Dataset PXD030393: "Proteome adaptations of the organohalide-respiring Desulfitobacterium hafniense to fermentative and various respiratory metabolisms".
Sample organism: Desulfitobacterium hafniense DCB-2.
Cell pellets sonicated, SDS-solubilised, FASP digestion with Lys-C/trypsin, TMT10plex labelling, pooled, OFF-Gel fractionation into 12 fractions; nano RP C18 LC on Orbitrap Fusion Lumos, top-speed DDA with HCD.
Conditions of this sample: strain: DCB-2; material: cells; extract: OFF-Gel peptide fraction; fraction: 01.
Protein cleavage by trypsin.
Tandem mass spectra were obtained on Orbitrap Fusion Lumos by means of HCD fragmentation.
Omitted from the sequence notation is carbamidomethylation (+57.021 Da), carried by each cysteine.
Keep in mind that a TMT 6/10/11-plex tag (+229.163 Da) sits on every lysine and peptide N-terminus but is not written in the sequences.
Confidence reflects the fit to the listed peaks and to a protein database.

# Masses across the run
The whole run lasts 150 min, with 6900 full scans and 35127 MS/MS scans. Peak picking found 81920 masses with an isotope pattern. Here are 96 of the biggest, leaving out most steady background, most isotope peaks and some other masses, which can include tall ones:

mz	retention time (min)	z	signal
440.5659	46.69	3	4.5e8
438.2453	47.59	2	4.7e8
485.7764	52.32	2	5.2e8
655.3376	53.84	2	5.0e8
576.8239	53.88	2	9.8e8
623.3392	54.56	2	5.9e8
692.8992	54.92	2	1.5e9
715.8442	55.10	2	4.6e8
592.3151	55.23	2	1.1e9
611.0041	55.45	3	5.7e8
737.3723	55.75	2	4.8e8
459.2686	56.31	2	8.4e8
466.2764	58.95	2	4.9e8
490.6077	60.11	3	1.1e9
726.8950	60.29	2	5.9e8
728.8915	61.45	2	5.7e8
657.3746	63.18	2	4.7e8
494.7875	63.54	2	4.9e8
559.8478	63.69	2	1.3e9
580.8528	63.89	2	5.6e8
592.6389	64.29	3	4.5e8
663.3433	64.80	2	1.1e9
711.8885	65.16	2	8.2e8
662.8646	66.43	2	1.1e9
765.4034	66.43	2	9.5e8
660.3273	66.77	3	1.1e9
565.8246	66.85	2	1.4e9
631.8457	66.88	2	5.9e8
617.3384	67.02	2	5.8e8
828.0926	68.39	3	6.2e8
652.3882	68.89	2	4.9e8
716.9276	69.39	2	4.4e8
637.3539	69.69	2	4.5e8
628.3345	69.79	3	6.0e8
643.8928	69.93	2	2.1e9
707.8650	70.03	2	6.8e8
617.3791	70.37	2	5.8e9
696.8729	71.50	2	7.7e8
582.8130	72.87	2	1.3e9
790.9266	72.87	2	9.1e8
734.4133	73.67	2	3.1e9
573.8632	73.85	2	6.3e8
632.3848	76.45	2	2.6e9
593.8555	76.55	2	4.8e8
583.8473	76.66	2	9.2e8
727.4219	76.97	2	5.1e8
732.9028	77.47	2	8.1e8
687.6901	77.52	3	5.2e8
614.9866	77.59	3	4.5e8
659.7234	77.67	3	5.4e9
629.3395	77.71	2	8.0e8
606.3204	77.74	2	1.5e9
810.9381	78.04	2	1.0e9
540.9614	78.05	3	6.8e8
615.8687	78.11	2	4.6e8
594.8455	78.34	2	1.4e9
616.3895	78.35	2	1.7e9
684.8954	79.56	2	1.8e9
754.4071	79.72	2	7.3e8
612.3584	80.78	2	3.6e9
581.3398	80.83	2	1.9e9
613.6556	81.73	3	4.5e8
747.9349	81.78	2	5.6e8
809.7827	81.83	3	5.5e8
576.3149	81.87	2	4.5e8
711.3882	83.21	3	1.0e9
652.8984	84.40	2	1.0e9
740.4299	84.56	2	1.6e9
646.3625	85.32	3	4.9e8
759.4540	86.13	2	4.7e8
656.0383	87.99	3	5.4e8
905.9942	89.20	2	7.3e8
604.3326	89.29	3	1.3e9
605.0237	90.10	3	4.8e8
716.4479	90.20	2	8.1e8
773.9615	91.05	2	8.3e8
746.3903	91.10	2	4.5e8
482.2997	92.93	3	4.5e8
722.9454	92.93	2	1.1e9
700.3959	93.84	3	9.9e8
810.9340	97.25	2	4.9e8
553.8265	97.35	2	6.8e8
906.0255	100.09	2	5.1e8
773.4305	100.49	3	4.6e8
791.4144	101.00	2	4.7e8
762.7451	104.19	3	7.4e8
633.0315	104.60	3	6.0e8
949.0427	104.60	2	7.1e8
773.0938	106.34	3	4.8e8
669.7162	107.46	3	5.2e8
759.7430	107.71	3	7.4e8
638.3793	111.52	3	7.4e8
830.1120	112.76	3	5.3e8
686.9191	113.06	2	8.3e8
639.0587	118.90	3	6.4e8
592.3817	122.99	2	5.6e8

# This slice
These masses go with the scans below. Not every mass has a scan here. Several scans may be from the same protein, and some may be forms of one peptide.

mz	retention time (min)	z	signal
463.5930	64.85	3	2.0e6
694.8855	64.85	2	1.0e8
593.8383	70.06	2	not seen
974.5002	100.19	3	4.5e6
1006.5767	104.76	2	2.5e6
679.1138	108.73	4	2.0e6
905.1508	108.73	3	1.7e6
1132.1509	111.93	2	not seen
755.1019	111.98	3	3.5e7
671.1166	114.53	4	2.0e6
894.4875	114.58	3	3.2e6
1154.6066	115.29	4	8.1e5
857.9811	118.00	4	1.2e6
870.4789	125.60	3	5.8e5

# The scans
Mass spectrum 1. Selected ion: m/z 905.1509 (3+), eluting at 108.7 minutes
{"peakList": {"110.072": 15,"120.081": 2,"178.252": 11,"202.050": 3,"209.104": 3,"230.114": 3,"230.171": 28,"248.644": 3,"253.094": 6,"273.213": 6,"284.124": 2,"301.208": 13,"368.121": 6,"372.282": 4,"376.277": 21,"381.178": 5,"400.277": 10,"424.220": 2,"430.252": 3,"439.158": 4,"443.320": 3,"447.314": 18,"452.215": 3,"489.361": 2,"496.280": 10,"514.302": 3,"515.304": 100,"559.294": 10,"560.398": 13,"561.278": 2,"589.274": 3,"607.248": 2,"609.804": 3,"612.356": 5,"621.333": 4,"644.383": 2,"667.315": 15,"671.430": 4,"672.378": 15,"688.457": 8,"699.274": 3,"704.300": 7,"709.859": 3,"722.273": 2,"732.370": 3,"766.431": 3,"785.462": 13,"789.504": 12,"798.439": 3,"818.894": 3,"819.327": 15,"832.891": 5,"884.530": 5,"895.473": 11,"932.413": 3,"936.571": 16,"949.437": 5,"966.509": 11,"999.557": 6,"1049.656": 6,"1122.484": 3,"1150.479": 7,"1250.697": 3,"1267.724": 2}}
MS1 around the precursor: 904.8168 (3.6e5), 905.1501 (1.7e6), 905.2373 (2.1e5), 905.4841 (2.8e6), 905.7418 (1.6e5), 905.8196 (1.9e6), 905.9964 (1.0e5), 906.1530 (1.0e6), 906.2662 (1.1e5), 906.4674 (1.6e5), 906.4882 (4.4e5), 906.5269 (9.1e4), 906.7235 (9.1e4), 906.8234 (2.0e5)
ID: AVDPPGEAHDDLW(+31.99)IFTQLAK (prob. 0.90)
From: Molybdopterin oxidoreductase (Dhaf_3471, B8FQ28)
Annotation: 110.072 [immonium H], 120.081 [immonium F], 209.104 [int AH], 230.114 [int TQ], 230.171 [intact tag], 253.094 [int HD], 273.213 [a1], 284.124 [int PGE], 301.208 [b1], 368.121 [int HDD], 372.282 [a2], 376.277 [y1], 381.178 [int PPGE], 400.277 [b2], 439.158 [int AHDD], 447.314 [y2], 452.215 [int PPGEA], 515.304 [b3], 560.398 [y3], 589.274 [int PPGEAH], 607.248 [int PGEAHD], 609.804 [b10++], 612.356 [b4], 667.315 [b11++], 671.430 [y4-NH3], 688.457 [y4], 766.431 [b6], 789.504 [y5], 832.891 [b13++], 895.473 [b7], 936.571 [y6], 966.509 [b8], 1049.656 [y7], 1250.697 [y8-NH3], 1267.724 [y8]

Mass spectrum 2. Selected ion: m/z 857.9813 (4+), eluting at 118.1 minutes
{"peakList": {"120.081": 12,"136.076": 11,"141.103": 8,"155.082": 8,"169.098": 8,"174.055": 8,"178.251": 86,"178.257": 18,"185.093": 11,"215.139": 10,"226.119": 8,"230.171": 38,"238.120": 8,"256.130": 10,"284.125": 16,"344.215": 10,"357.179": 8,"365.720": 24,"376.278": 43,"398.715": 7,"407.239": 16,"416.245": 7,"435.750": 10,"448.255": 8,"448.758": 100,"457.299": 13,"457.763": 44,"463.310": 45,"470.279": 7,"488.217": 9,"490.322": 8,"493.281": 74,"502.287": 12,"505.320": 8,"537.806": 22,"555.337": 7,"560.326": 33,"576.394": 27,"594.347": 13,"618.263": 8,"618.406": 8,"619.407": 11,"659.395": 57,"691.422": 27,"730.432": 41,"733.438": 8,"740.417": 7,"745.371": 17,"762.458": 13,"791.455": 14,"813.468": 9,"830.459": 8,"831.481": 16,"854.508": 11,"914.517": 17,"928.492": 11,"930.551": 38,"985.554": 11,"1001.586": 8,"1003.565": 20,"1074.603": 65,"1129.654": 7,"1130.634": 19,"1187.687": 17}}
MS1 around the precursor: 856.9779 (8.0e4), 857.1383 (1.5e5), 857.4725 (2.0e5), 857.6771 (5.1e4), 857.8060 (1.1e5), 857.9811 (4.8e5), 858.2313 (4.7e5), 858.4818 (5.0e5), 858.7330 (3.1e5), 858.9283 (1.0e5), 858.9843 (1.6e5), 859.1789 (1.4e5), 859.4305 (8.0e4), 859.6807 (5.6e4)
ID: TTGAVATTAAIGGGIGLTTLAGDVEAAPADISK (prob. 0.90)
From: Molybdopterin oxidoreductase (Dhaf_3471, B8FQ28)
Annotation: 230.171 [intact tag], 284.125 [int PAD], 357.179 [int LAGD], 376.278 [y1], 463.310 [y2], 560.326 [b4], 576.394 [y3], 659.395 [b5], 691.422 [y4], 730.432 [b6], 762.458 [y5], 813.468 [b7-H2O], 831.481 [b7], 914.517 [b8-H2O], 930.551 [y7], 985.554 [b9-H2O], 1001.586 [y8], 1003.565 [b9], 1074.603 [b10], 1130.634 [y9], 1187.687 [b11]

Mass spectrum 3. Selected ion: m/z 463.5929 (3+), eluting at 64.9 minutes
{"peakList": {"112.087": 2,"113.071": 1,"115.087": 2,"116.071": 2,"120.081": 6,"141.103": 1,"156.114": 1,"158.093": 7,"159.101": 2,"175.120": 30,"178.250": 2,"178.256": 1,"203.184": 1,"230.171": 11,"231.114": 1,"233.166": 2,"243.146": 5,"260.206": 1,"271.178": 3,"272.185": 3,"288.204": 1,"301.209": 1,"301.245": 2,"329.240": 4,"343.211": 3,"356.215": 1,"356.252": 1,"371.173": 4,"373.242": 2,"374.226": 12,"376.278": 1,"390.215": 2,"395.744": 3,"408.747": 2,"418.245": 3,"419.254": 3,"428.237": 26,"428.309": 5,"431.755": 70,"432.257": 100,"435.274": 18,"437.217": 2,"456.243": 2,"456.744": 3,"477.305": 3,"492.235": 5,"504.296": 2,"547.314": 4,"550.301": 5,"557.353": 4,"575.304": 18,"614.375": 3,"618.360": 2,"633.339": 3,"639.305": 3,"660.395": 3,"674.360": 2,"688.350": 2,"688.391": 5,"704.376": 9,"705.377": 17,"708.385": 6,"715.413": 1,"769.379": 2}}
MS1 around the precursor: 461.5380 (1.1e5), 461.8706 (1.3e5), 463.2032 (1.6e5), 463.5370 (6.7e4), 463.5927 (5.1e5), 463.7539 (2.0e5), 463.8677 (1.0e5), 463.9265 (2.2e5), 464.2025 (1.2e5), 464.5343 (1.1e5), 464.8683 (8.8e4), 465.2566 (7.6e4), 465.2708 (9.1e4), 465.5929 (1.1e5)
ID: ETDVPAASTIR (prob. 0.90)
From: Molybdopterin oxidoreductase (Dhaf_3471, B8FQ28)
Annotation: 112.087 [immonium R-NH3], 158.093 [y1-NH3], 175.120 [y1], 230.171 [intact tag], 271.178 [y2-NH3], 288.204 [y2], 456.744 [y9-NH3++], 618.360 [y6], 674.360 [b4], 715.413 [y7]

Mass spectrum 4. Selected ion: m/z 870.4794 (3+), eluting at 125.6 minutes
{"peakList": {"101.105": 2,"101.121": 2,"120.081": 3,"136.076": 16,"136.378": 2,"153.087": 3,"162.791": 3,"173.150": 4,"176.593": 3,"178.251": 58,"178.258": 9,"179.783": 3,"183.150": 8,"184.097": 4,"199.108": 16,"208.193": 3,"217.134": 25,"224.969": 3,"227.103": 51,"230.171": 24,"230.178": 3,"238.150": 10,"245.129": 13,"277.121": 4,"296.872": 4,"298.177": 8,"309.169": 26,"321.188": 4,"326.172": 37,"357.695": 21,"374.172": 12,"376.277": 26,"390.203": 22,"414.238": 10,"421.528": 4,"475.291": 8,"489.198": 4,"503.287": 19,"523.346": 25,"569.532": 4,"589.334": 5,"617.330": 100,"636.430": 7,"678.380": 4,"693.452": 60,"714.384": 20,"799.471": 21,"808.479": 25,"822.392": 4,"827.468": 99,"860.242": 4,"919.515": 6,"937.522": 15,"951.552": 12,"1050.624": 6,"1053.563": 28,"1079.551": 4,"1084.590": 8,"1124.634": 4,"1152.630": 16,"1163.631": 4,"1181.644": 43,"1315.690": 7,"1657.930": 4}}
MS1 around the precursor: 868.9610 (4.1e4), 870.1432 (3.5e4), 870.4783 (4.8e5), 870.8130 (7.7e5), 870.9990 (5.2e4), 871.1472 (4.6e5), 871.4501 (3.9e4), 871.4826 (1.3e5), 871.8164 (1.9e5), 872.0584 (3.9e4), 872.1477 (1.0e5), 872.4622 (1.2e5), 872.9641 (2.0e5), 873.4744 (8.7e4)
ID: CINPLPEVYIPFEN(+0.98)GIFK (prob. 0.99)
From: Molybdopterin oxidoreductase (Dhaf_3471, B8FQ28)
Annotation: 120.081 [immonium F], 136.076 [immonium Y], 199.108 [int PE-CO], 217.134 [int PF-CO], 227.103 [int PE], 230.171 [intact tag], 245.129 [int PF], 277.121 [int FE], 326.172 [int PEV], 374.172 [int PFE], 376.277 [y1], 390.203 [b1], 475.291 [a2], 489.198 [int PFEN(+0.98)], 503.287 [b2], 523.346 [y2], 589.334 [a3], 617.330 [b3], 636.430 [y3], 693.452 [y4], 714.384 [b4], 799.471 [a5], 808.479 [y5], 827.468 [b5], 919.515 [y6-H2O], 937.522 [y6], 1053.563 [b7], 1084.590 [y7], 1124.634 [a8], 1152.630 [b8], 1163.631 [y8-H2O], 1181.644 [y8], 1315.690 [b9]

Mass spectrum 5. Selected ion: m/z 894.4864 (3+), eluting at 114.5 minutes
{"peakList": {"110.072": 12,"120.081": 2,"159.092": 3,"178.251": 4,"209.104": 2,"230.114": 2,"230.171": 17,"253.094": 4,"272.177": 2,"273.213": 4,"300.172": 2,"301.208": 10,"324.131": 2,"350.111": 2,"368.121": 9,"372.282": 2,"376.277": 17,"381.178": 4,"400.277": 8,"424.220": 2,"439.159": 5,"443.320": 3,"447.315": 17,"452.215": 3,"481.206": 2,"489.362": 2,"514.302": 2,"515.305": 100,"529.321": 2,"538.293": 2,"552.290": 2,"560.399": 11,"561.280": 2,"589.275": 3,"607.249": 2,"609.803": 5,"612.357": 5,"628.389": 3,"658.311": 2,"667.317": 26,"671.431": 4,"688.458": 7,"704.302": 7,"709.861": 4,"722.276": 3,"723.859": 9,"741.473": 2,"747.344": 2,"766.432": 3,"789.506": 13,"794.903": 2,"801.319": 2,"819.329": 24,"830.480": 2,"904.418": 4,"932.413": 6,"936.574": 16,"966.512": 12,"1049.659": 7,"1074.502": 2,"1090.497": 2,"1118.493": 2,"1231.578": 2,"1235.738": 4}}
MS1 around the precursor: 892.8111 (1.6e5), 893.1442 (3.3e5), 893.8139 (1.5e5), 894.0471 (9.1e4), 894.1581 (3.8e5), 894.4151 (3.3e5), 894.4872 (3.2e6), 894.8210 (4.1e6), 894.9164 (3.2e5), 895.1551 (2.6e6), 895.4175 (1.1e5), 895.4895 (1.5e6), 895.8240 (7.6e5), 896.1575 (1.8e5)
Against scan 1, the neutral mass is about 31.99 Da lighter. Shared peaks include scan 1's b11++, y1, y2, y3, y4, y5, y6 and y7. Shifted by that mass: scan 1's y8 to 1235.738.
ID: AVDPPGEAHDDLWIFTQLAK (prob. 0.99)
From: Molybdopterin oxidoreductase (Dhaf_3471, B8FQ28)
Annotation: 110.072 [immonium H], 120.081 [immonium F], 159.092 [immonium W], 209.104 [int AH], 230.114 [int TQ], 230.171 [intact tag], 253.094 [int HD], 272.177 [int LW-CO], 273.213 [a1], 300.172 [int LW], 301.208 [b1], 324.131 [int AHD], 368.121 [int HDD], 372.282 [a2], 376.277 [y1], 381.178 [int PPGE], 400.277 [b2], 439.159 [int AHDD], 447.315 [y2], 452.215 [int PPGEA], 481.206 [int HDDL], 515.305 [b3], 552.290 [b9++], 560.399 [y3], 589.275 [int PPGEAH], 607.249 [int PGEAHD], 609.803 [b10++], 612.357 [b4], 658.311 [b11-H2O++], 667.317 [b11++], 671.431 [y4-NH3], 688.458 [y4], 723.859 [b12++], 766.432 [b6], 789.506 [y5], 936.574 [y6], 966.512 [b8], 1049.659 [y7], 1235.738 [y8]

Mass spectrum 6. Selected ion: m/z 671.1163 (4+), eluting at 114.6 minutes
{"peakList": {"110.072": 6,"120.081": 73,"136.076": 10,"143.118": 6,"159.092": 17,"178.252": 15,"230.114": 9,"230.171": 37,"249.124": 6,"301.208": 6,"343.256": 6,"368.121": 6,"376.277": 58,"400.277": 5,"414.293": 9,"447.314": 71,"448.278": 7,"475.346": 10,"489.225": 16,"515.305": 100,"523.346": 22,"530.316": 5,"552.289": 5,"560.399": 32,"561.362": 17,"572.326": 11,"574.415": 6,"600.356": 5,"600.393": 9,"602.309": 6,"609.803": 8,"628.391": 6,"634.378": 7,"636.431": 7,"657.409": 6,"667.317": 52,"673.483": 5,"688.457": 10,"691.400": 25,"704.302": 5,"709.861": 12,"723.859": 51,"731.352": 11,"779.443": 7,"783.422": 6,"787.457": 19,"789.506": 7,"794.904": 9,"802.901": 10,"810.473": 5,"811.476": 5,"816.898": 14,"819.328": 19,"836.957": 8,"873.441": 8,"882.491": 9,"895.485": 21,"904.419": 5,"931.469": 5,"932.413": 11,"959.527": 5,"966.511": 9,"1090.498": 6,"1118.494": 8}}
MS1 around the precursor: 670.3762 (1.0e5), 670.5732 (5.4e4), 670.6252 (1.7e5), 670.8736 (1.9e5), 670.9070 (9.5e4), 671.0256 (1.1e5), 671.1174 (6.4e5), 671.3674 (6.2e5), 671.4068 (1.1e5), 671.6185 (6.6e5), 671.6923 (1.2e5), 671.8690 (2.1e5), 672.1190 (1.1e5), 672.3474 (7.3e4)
The same neutral mass as scan 5, at another charge and at about the same time. Recurring here: that scan's b10++, b11++, b12++, y1, y2, y3, y4 and y5.
ID: AVDPPGEAHDDLWIFTQLAK (prob. 0.99)
From: Molybdopterin oxidoreductase (Dhaf_3471, B8FQ28)
Annotation: 110.072 [immonium H], 120.081 [immonium F], 159.092 [immonium W], 230.114 [int TQ], 230.171 [intact tag], 249.124 [int FT], 301.208 [b1], 368.121 [int HDD], 376.277 [y1], 400.277 [b2], 447.314 [y2], 515.305 [b3], 552.289 [b9++], 560.399 [y3], 609.803 [b10++], 667.317 [b11++], 688.457 [y4], 691.400 [b5-H2O], 723.859 [b12++], 789.506 [y5], 816.898 [b13++], 873.441 [b14++], 966.511 [b8]

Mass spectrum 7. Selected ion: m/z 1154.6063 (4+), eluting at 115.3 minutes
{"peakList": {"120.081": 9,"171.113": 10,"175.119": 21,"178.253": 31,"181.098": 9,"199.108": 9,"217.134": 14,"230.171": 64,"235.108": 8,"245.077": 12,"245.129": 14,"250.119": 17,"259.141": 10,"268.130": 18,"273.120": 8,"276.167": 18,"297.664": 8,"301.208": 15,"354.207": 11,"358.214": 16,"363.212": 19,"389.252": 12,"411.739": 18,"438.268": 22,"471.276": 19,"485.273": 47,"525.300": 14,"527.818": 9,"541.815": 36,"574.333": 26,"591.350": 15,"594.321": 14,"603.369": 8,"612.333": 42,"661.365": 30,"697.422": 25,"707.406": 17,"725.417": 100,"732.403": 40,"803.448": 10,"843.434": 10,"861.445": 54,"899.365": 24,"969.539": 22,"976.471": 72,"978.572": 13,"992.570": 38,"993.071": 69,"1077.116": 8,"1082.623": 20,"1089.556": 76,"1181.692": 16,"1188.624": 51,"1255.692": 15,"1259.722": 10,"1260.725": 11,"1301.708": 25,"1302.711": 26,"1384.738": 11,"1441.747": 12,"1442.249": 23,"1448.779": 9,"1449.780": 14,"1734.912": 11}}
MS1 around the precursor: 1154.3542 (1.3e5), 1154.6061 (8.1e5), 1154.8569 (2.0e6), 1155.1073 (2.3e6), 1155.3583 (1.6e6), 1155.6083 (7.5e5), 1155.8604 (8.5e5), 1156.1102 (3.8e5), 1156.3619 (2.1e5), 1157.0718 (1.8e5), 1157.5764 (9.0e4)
ID: AHSSLPFLVAETSGKPALEDEEDPTSFLVLDEASGQITR (prob. 0.99)
From: Molybdopterin oxidoreductase (Dhaf_3471, B8FQ28)
Annotation: 120.081 [immonium F], 171.113 [int VA], 175.119 [y1], 181.098 [int PT-H2O], 199.108 [int PT], 217.134 [int PF-CO], 230.171 [intact tag], 235.108 [int SF], 245.077 [int ED], 245.129 [int PF], 259.141 [y2-NH3], 273.120 [int SGQ], 276.167 [y2], 297.664 [b4-H2O++], 301.208 [b1], 354.207 [b5-H2O++], 358.214 [int LPF], 363.212 [b5++], 389.252 [y3], 411.739 [b6++], 438.268 [b2], 485.273 [b7++], 525.300 [b3], 541.815 [b8++], 574.333 [y5], 591.350 [b9++], 594.321 [b4-H2O], 603.369 [int TSGK], 612.333 [b4], 661.365 [y6], 697.422 [a5], 707.406 [b5-H2O], 725.417 [b5], 732.403 [y7], 843.434 [y8-H2O], 861.445 [y8], 969.539 [b7], 976.471 [y9], 992.570 [b15++], 993.071 [b15++ isotope], 1082.623 [b8], 1089.556 [y10], 1181.692 [b9], 1188.624 [y11], 1301.708 [y12], 1302.711 [y12 isotope], 1441.747 [b23++], 1442.249 [b23++ isotope], 1448.779 [y13], 1449.780 [y13 isotope]

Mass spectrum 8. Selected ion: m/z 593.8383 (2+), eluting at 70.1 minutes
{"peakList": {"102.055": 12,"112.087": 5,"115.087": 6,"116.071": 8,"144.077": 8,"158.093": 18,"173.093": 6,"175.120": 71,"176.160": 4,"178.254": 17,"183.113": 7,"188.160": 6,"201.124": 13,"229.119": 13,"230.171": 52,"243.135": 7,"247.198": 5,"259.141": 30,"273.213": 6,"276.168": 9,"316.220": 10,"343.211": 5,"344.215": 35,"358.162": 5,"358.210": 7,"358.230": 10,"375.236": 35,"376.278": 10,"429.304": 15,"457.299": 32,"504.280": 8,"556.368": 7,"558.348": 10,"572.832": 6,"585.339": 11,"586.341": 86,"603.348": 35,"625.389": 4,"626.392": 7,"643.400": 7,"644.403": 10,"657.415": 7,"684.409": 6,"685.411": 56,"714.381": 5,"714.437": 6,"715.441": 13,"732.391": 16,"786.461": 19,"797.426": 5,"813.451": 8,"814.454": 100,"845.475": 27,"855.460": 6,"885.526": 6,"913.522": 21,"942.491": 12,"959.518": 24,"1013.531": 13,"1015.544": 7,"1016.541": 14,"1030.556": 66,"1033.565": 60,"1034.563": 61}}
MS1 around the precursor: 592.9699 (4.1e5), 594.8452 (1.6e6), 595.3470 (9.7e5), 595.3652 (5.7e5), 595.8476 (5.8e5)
ID: unassigned

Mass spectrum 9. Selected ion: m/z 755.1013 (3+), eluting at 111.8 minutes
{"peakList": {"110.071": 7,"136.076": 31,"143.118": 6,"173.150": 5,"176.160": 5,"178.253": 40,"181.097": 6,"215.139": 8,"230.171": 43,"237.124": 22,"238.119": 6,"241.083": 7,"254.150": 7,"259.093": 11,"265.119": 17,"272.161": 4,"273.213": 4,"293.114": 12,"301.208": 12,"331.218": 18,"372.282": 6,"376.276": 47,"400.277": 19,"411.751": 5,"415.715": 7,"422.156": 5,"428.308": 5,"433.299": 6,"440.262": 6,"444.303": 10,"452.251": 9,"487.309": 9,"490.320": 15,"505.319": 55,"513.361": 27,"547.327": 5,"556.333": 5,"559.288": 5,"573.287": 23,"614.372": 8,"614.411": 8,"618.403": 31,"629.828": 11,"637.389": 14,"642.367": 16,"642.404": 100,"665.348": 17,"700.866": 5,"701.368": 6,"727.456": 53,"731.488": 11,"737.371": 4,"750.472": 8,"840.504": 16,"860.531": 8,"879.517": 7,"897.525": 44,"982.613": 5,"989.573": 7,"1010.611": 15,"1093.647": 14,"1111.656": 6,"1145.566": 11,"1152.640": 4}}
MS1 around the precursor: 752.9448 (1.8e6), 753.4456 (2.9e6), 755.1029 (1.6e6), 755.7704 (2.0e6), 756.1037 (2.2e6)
ID: AVLEPTGITYEELLEK (prob. 0.99)
From: Molybdopterin oxidoreductase (Dhaf_3471, B8FQ28)
Annotation: 136.076 [immonium Y], 215.139 [int IT], 230.171 [intact tag], 237.124 [int TY-CO], 241.083 [int EE-H2O], 254.150 [int TGI-H2O], 259.093 [int EE], 265.119 [int TY], 272.161 [int TGI], 273.213 [a1], 293.114 [int YE], 301.208 [b1], 372.282 [a2], 376.276 [y1], 400.277 [b2], 422.156 [int YEE], 487.309 [y2-H2O], 505.319 [y2], 513.361 [b3], 614.411 [a4], 618.403 [y3], 642.404 [b4], 731.488 [y4], 840.504 [b6], 860.531 [y5], 879.517 [b7-H2O], 897.525 [b7], 982.613 [a8], 989.573 [y6], 1010.611 [b8], 1093.647 [b9-H2O], 1111.656 [b9], 1152.640 [y7]

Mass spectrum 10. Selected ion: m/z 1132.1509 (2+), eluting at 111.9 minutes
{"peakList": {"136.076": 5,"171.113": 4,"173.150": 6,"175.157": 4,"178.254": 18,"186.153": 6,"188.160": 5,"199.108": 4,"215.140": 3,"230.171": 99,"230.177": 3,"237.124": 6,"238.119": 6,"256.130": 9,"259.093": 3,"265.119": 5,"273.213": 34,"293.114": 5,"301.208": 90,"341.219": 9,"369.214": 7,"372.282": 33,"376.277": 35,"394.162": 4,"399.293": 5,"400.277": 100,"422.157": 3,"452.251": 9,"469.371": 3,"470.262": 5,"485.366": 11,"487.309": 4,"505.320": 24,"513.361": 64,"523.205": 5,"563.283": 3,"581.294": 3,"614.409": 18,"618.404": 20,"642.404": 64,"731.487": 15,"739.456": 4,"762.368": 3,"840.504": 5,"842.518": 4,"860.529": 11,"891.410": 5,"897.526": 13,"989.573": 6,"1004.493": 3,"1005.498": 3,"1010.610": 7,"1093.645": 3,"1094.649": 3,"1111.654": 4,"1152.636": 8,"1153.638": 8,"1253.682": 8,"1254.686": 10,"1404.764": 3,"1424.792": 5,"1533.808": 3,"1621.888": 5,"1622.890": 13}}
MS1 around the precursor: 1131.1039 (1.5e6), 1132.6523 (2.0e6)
Same neutral mass as scan 9, in a different charge state and at about the same time. The peaks in common include scan 9's b9, y1, y2, y3, y4, y5, y6 and y7.
ID: AVLEPTGITYEELLEK (prob. 0.99)
From: Molybdopterin oxidoreductase (Dhaf_3471, B8FQ28)
Annotation: 136.076 [immonium Y], 171.113 [int GI], 199.108 [int PT], 215.140 [int IT], 230.171 [intact tag], 237.124 [int TY-CO], 238.119 [int PTG-H2O], 256.130 [int PTG], 259.093 [int EE], 265.119 [int TY], 273.213 [a1], 293.114 [int YE], 301.208 [b1], 369.214 [int PTGI], 372.282 [a2], 376.277 [y1], 394.162 [int TYE], 400.277 [b2], 422.157 [int YEE], 470.262 [int PTGIT], 485.366 [a3], 487.309 [y2-H2O], 505.320 [y2], 513.361 [b3], 523.205 [int TYEE], 614.409 [a4], 618.404 [y3], 642.404 [b4], 731.487 [y4], 739.456 [b5], 840.504 [b6], 842.518 [y5-H2O], 860.529 [y5], 897.526 [b7], 989.573 [y6], 1010.610 [b8], 1093.645 [b9-H2O], 1094.649 [b9-H2O isotope], 1111.654 [b9], 1152.636 [y7], 1153.638 [y7 isotope], 1253.682 [y8], 1254.686 [y8 isotope], 1621.888 [y12]

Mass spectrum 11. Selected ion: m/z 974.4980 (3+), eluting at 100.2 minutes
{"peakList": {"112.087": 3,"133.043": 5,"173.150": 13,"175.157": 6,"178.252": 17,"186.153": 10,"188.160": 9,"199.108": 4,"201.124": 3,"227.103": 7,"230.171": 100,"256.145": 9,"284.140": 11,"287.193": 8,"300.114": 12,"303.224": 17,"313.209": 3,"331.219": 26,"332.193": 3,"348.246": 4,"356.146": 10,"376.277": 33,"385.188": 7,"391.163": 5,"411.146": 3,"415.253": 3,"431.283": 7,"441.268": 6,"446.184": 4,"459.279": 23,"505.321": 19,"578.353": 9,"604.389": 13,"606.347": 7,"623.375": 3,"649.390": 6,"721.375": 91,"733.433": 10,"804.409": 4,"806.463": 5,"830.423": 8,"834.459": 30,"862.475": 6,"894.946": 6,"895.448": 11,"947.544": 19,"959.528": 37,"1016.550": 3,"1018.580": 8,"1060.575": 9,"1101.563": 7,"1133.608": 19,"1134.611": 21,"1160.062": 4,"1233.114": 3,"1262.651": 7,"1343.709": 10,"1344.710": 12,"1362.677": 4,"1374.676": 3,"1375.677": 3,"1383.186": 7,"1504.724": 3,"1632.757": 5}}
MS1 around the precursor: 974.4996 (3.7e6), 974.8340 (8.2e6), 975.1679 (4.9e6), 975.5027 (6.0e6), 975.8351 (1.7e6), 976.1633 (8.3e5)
ID: TQFDILADECRPWTPEEVEK (prob. 0.99)
From: Molybdopterin oxidoreductase (Dhaf_3471, B8FQ28)
Annotation: 112.087 [immonium R-NH3], 133.043 [immonium C(cam)], 199.108 [int TP], 227.103 [int PE], 230.171 [intact tag], 256.145 [int PW-CO], 284.140 [int PW], 303.224 [a1], 331.219 [b1], 356.146 [int PEE], 376.277 [y1], 385.188 [int PWT], 391.163 [int QFD], 431.283 [a2], 441.268 [b2-H2O], 446.184 [int ECR], 459.279 [b2], 505.321 [y2], 578.353 [a3], 604.389 [y3], 606.347 [b3], 721.375 [b4], 733.433 [y4], 806.463 [a5], 830.423 [y11++], 834.459 [b5], 862.475 [y5], 894.946 [y12++], 895.448 [y12++ isotope], 947.544 [b6], 959.528 [y6], 1018.580 [b7], 1060.575 [y7], 1133.608 [b8], 1134.611 [b8 isotope], 1262.651 [b9], 1343.709 [y9], 1344.710 [y9 isotope]

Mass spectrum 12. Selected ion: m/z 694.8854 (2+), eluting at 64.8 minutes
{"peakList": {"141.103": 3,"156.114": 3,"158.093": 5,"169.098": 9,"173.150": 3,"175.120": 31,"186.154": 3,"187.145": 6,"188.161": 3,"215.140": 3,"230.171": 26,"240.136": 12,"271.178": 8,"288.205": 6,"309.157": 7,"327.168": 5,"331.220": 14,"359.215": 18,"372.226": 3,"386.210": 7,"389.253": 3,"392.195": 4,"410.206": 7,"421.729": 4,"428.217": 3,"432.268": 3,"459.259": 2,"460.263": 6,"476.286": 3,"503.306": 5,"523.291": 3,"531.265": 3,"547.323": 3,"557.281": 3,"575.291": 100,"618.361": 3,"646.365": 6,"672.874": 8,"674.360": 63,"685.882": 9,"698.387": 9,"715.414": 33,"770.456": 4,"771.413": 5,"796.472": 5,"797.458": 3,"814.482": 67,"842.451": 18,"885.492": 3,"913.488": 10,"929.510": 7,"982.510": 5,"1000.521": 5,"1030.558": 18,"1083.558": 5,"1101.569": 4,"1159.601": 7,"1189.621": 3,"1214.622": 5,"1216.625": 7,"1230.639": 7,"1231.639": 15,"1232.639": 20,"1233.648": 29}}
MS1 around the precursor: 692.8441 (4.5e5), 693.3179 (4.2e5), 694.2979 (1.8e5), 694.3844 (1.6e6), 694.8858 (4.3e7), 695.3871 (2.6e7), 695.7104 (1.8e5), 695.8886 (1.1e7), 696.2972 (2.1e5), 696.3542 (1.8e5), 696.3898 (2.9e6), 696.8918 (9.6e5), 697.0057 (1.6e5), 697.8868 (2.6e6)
The same neutral mass as scan 3, at another charge and at about the same time. Shared peaks include that scan's b4, y1, y2, y6 and y7.
ID: ETDVPAASTIR (prob. 0.99)
From: Molybdopterin oxidoreductase (Dhaf_3471, B8FQ28)
Annotation: 141.103 [int PA-CO], 158.093 [y1-NH3], 169.098 [int PA], 175.120 [y1], 187.145 [int TI-CO], 215.140 [int TI], 230.171 [intact tag], 240.136 [int PAA], 271.178 [y2-NH3], 288.205 [y2], 327.168 [int PAAS], 331.220 [a1], 359.215 [b1], 372.226 [y3-NH3], 389.253 [y3], 428.217 [int PAAST], 432.268 [a2], 459.259 [y4-NH3], 460.263 [b2], 476.286 [y4], 547.323 [y5], 557.281 [b3-H2O], 575.291 [b3], 618.361 [y6], 646.365 [a4], 674.360 [b4], 685.882 [precursor-H2O++], 698.387 [y7-NH3], 715.414 [y7], 771.413 [b5], 796.472 [y8-H2O], 797.458 [y8-NH3], 814.482 [y8], 842.451 [b6], 885.492 [a7], 913.488 [b7], 929.510 [y9], 982.510 [b8-H2O], 1000.521 [b8], 1030.558 [y10], 1083.558 [b9-H2O], 1101.569 [b9]

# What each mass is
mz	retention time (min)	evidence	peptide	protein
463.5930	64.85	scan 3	ETDVPAASTIR	Molybdopterin oxidoreductase (B8FQ28)
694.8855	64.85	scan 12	ETDVPAASTIR	Molybdopterin oxidoreductase (B8FQ28)
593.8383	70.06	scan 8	not assigned	-
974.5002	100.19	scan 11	TQFDILADECRPWTPEEVEK	Molybdopterin oxidoreductase (B8FQ28)
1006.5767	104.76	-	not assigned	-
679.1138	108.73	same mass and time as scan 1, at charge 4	AVDPPGEAHDDLW(+31.99)IFTQLAK	Molybdopterin oxidoreductase (B8FQ28)
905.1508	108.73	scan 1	AVDPPGEAHDDLW(+31.99)IFTQLAK	Molybdopterin oxidoreductase (B8FQ28)
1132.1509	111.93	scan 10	AVLEPTGITYEELLEK	Molybdopterin oxidoreductase (B8FQ28)
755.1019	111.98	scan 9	AVLEPTGITYEELLEK	Molybdopterin oxidoreductase (B8FQ28)
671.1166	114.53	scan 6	AVDPPGEAHDDLWIFTQLAK	Molybdopterin oxidoreductase (B8FQ28)
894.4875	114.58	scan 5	AVDPPGEAHDDLWIFTQLAK	Molybdopterin oxidoreductase (B8FQ28)
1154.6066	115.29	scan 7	AHSSLPFLVAETSGKPALEDEEDPTSFLVLDEASGQITR	Molybdopterin oxidoreductase (B8FQ28)
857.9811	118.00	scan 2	TTGAVATTAAIGGGIGLTTLAGDVEAAPADISK	Molybdopterin oxidoreductase (B8FQ28)
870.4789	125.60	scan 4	CINPLPEVYIPFEN(+0.98)GIFK	Molybdopterin oxidoreductase (B8FQ28)

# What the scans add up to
- Scans 1, 2, 3, 4, 5, 6, 7, 9, 10, 11 and 12: 7 peptides of Molybdopterin oxidoreductase (Dhaf_3471, B8FQ28). These scans cover residues 17-49, 289-327, 350-380, 549-568, 586-601 and 603-620 of its 778 residues.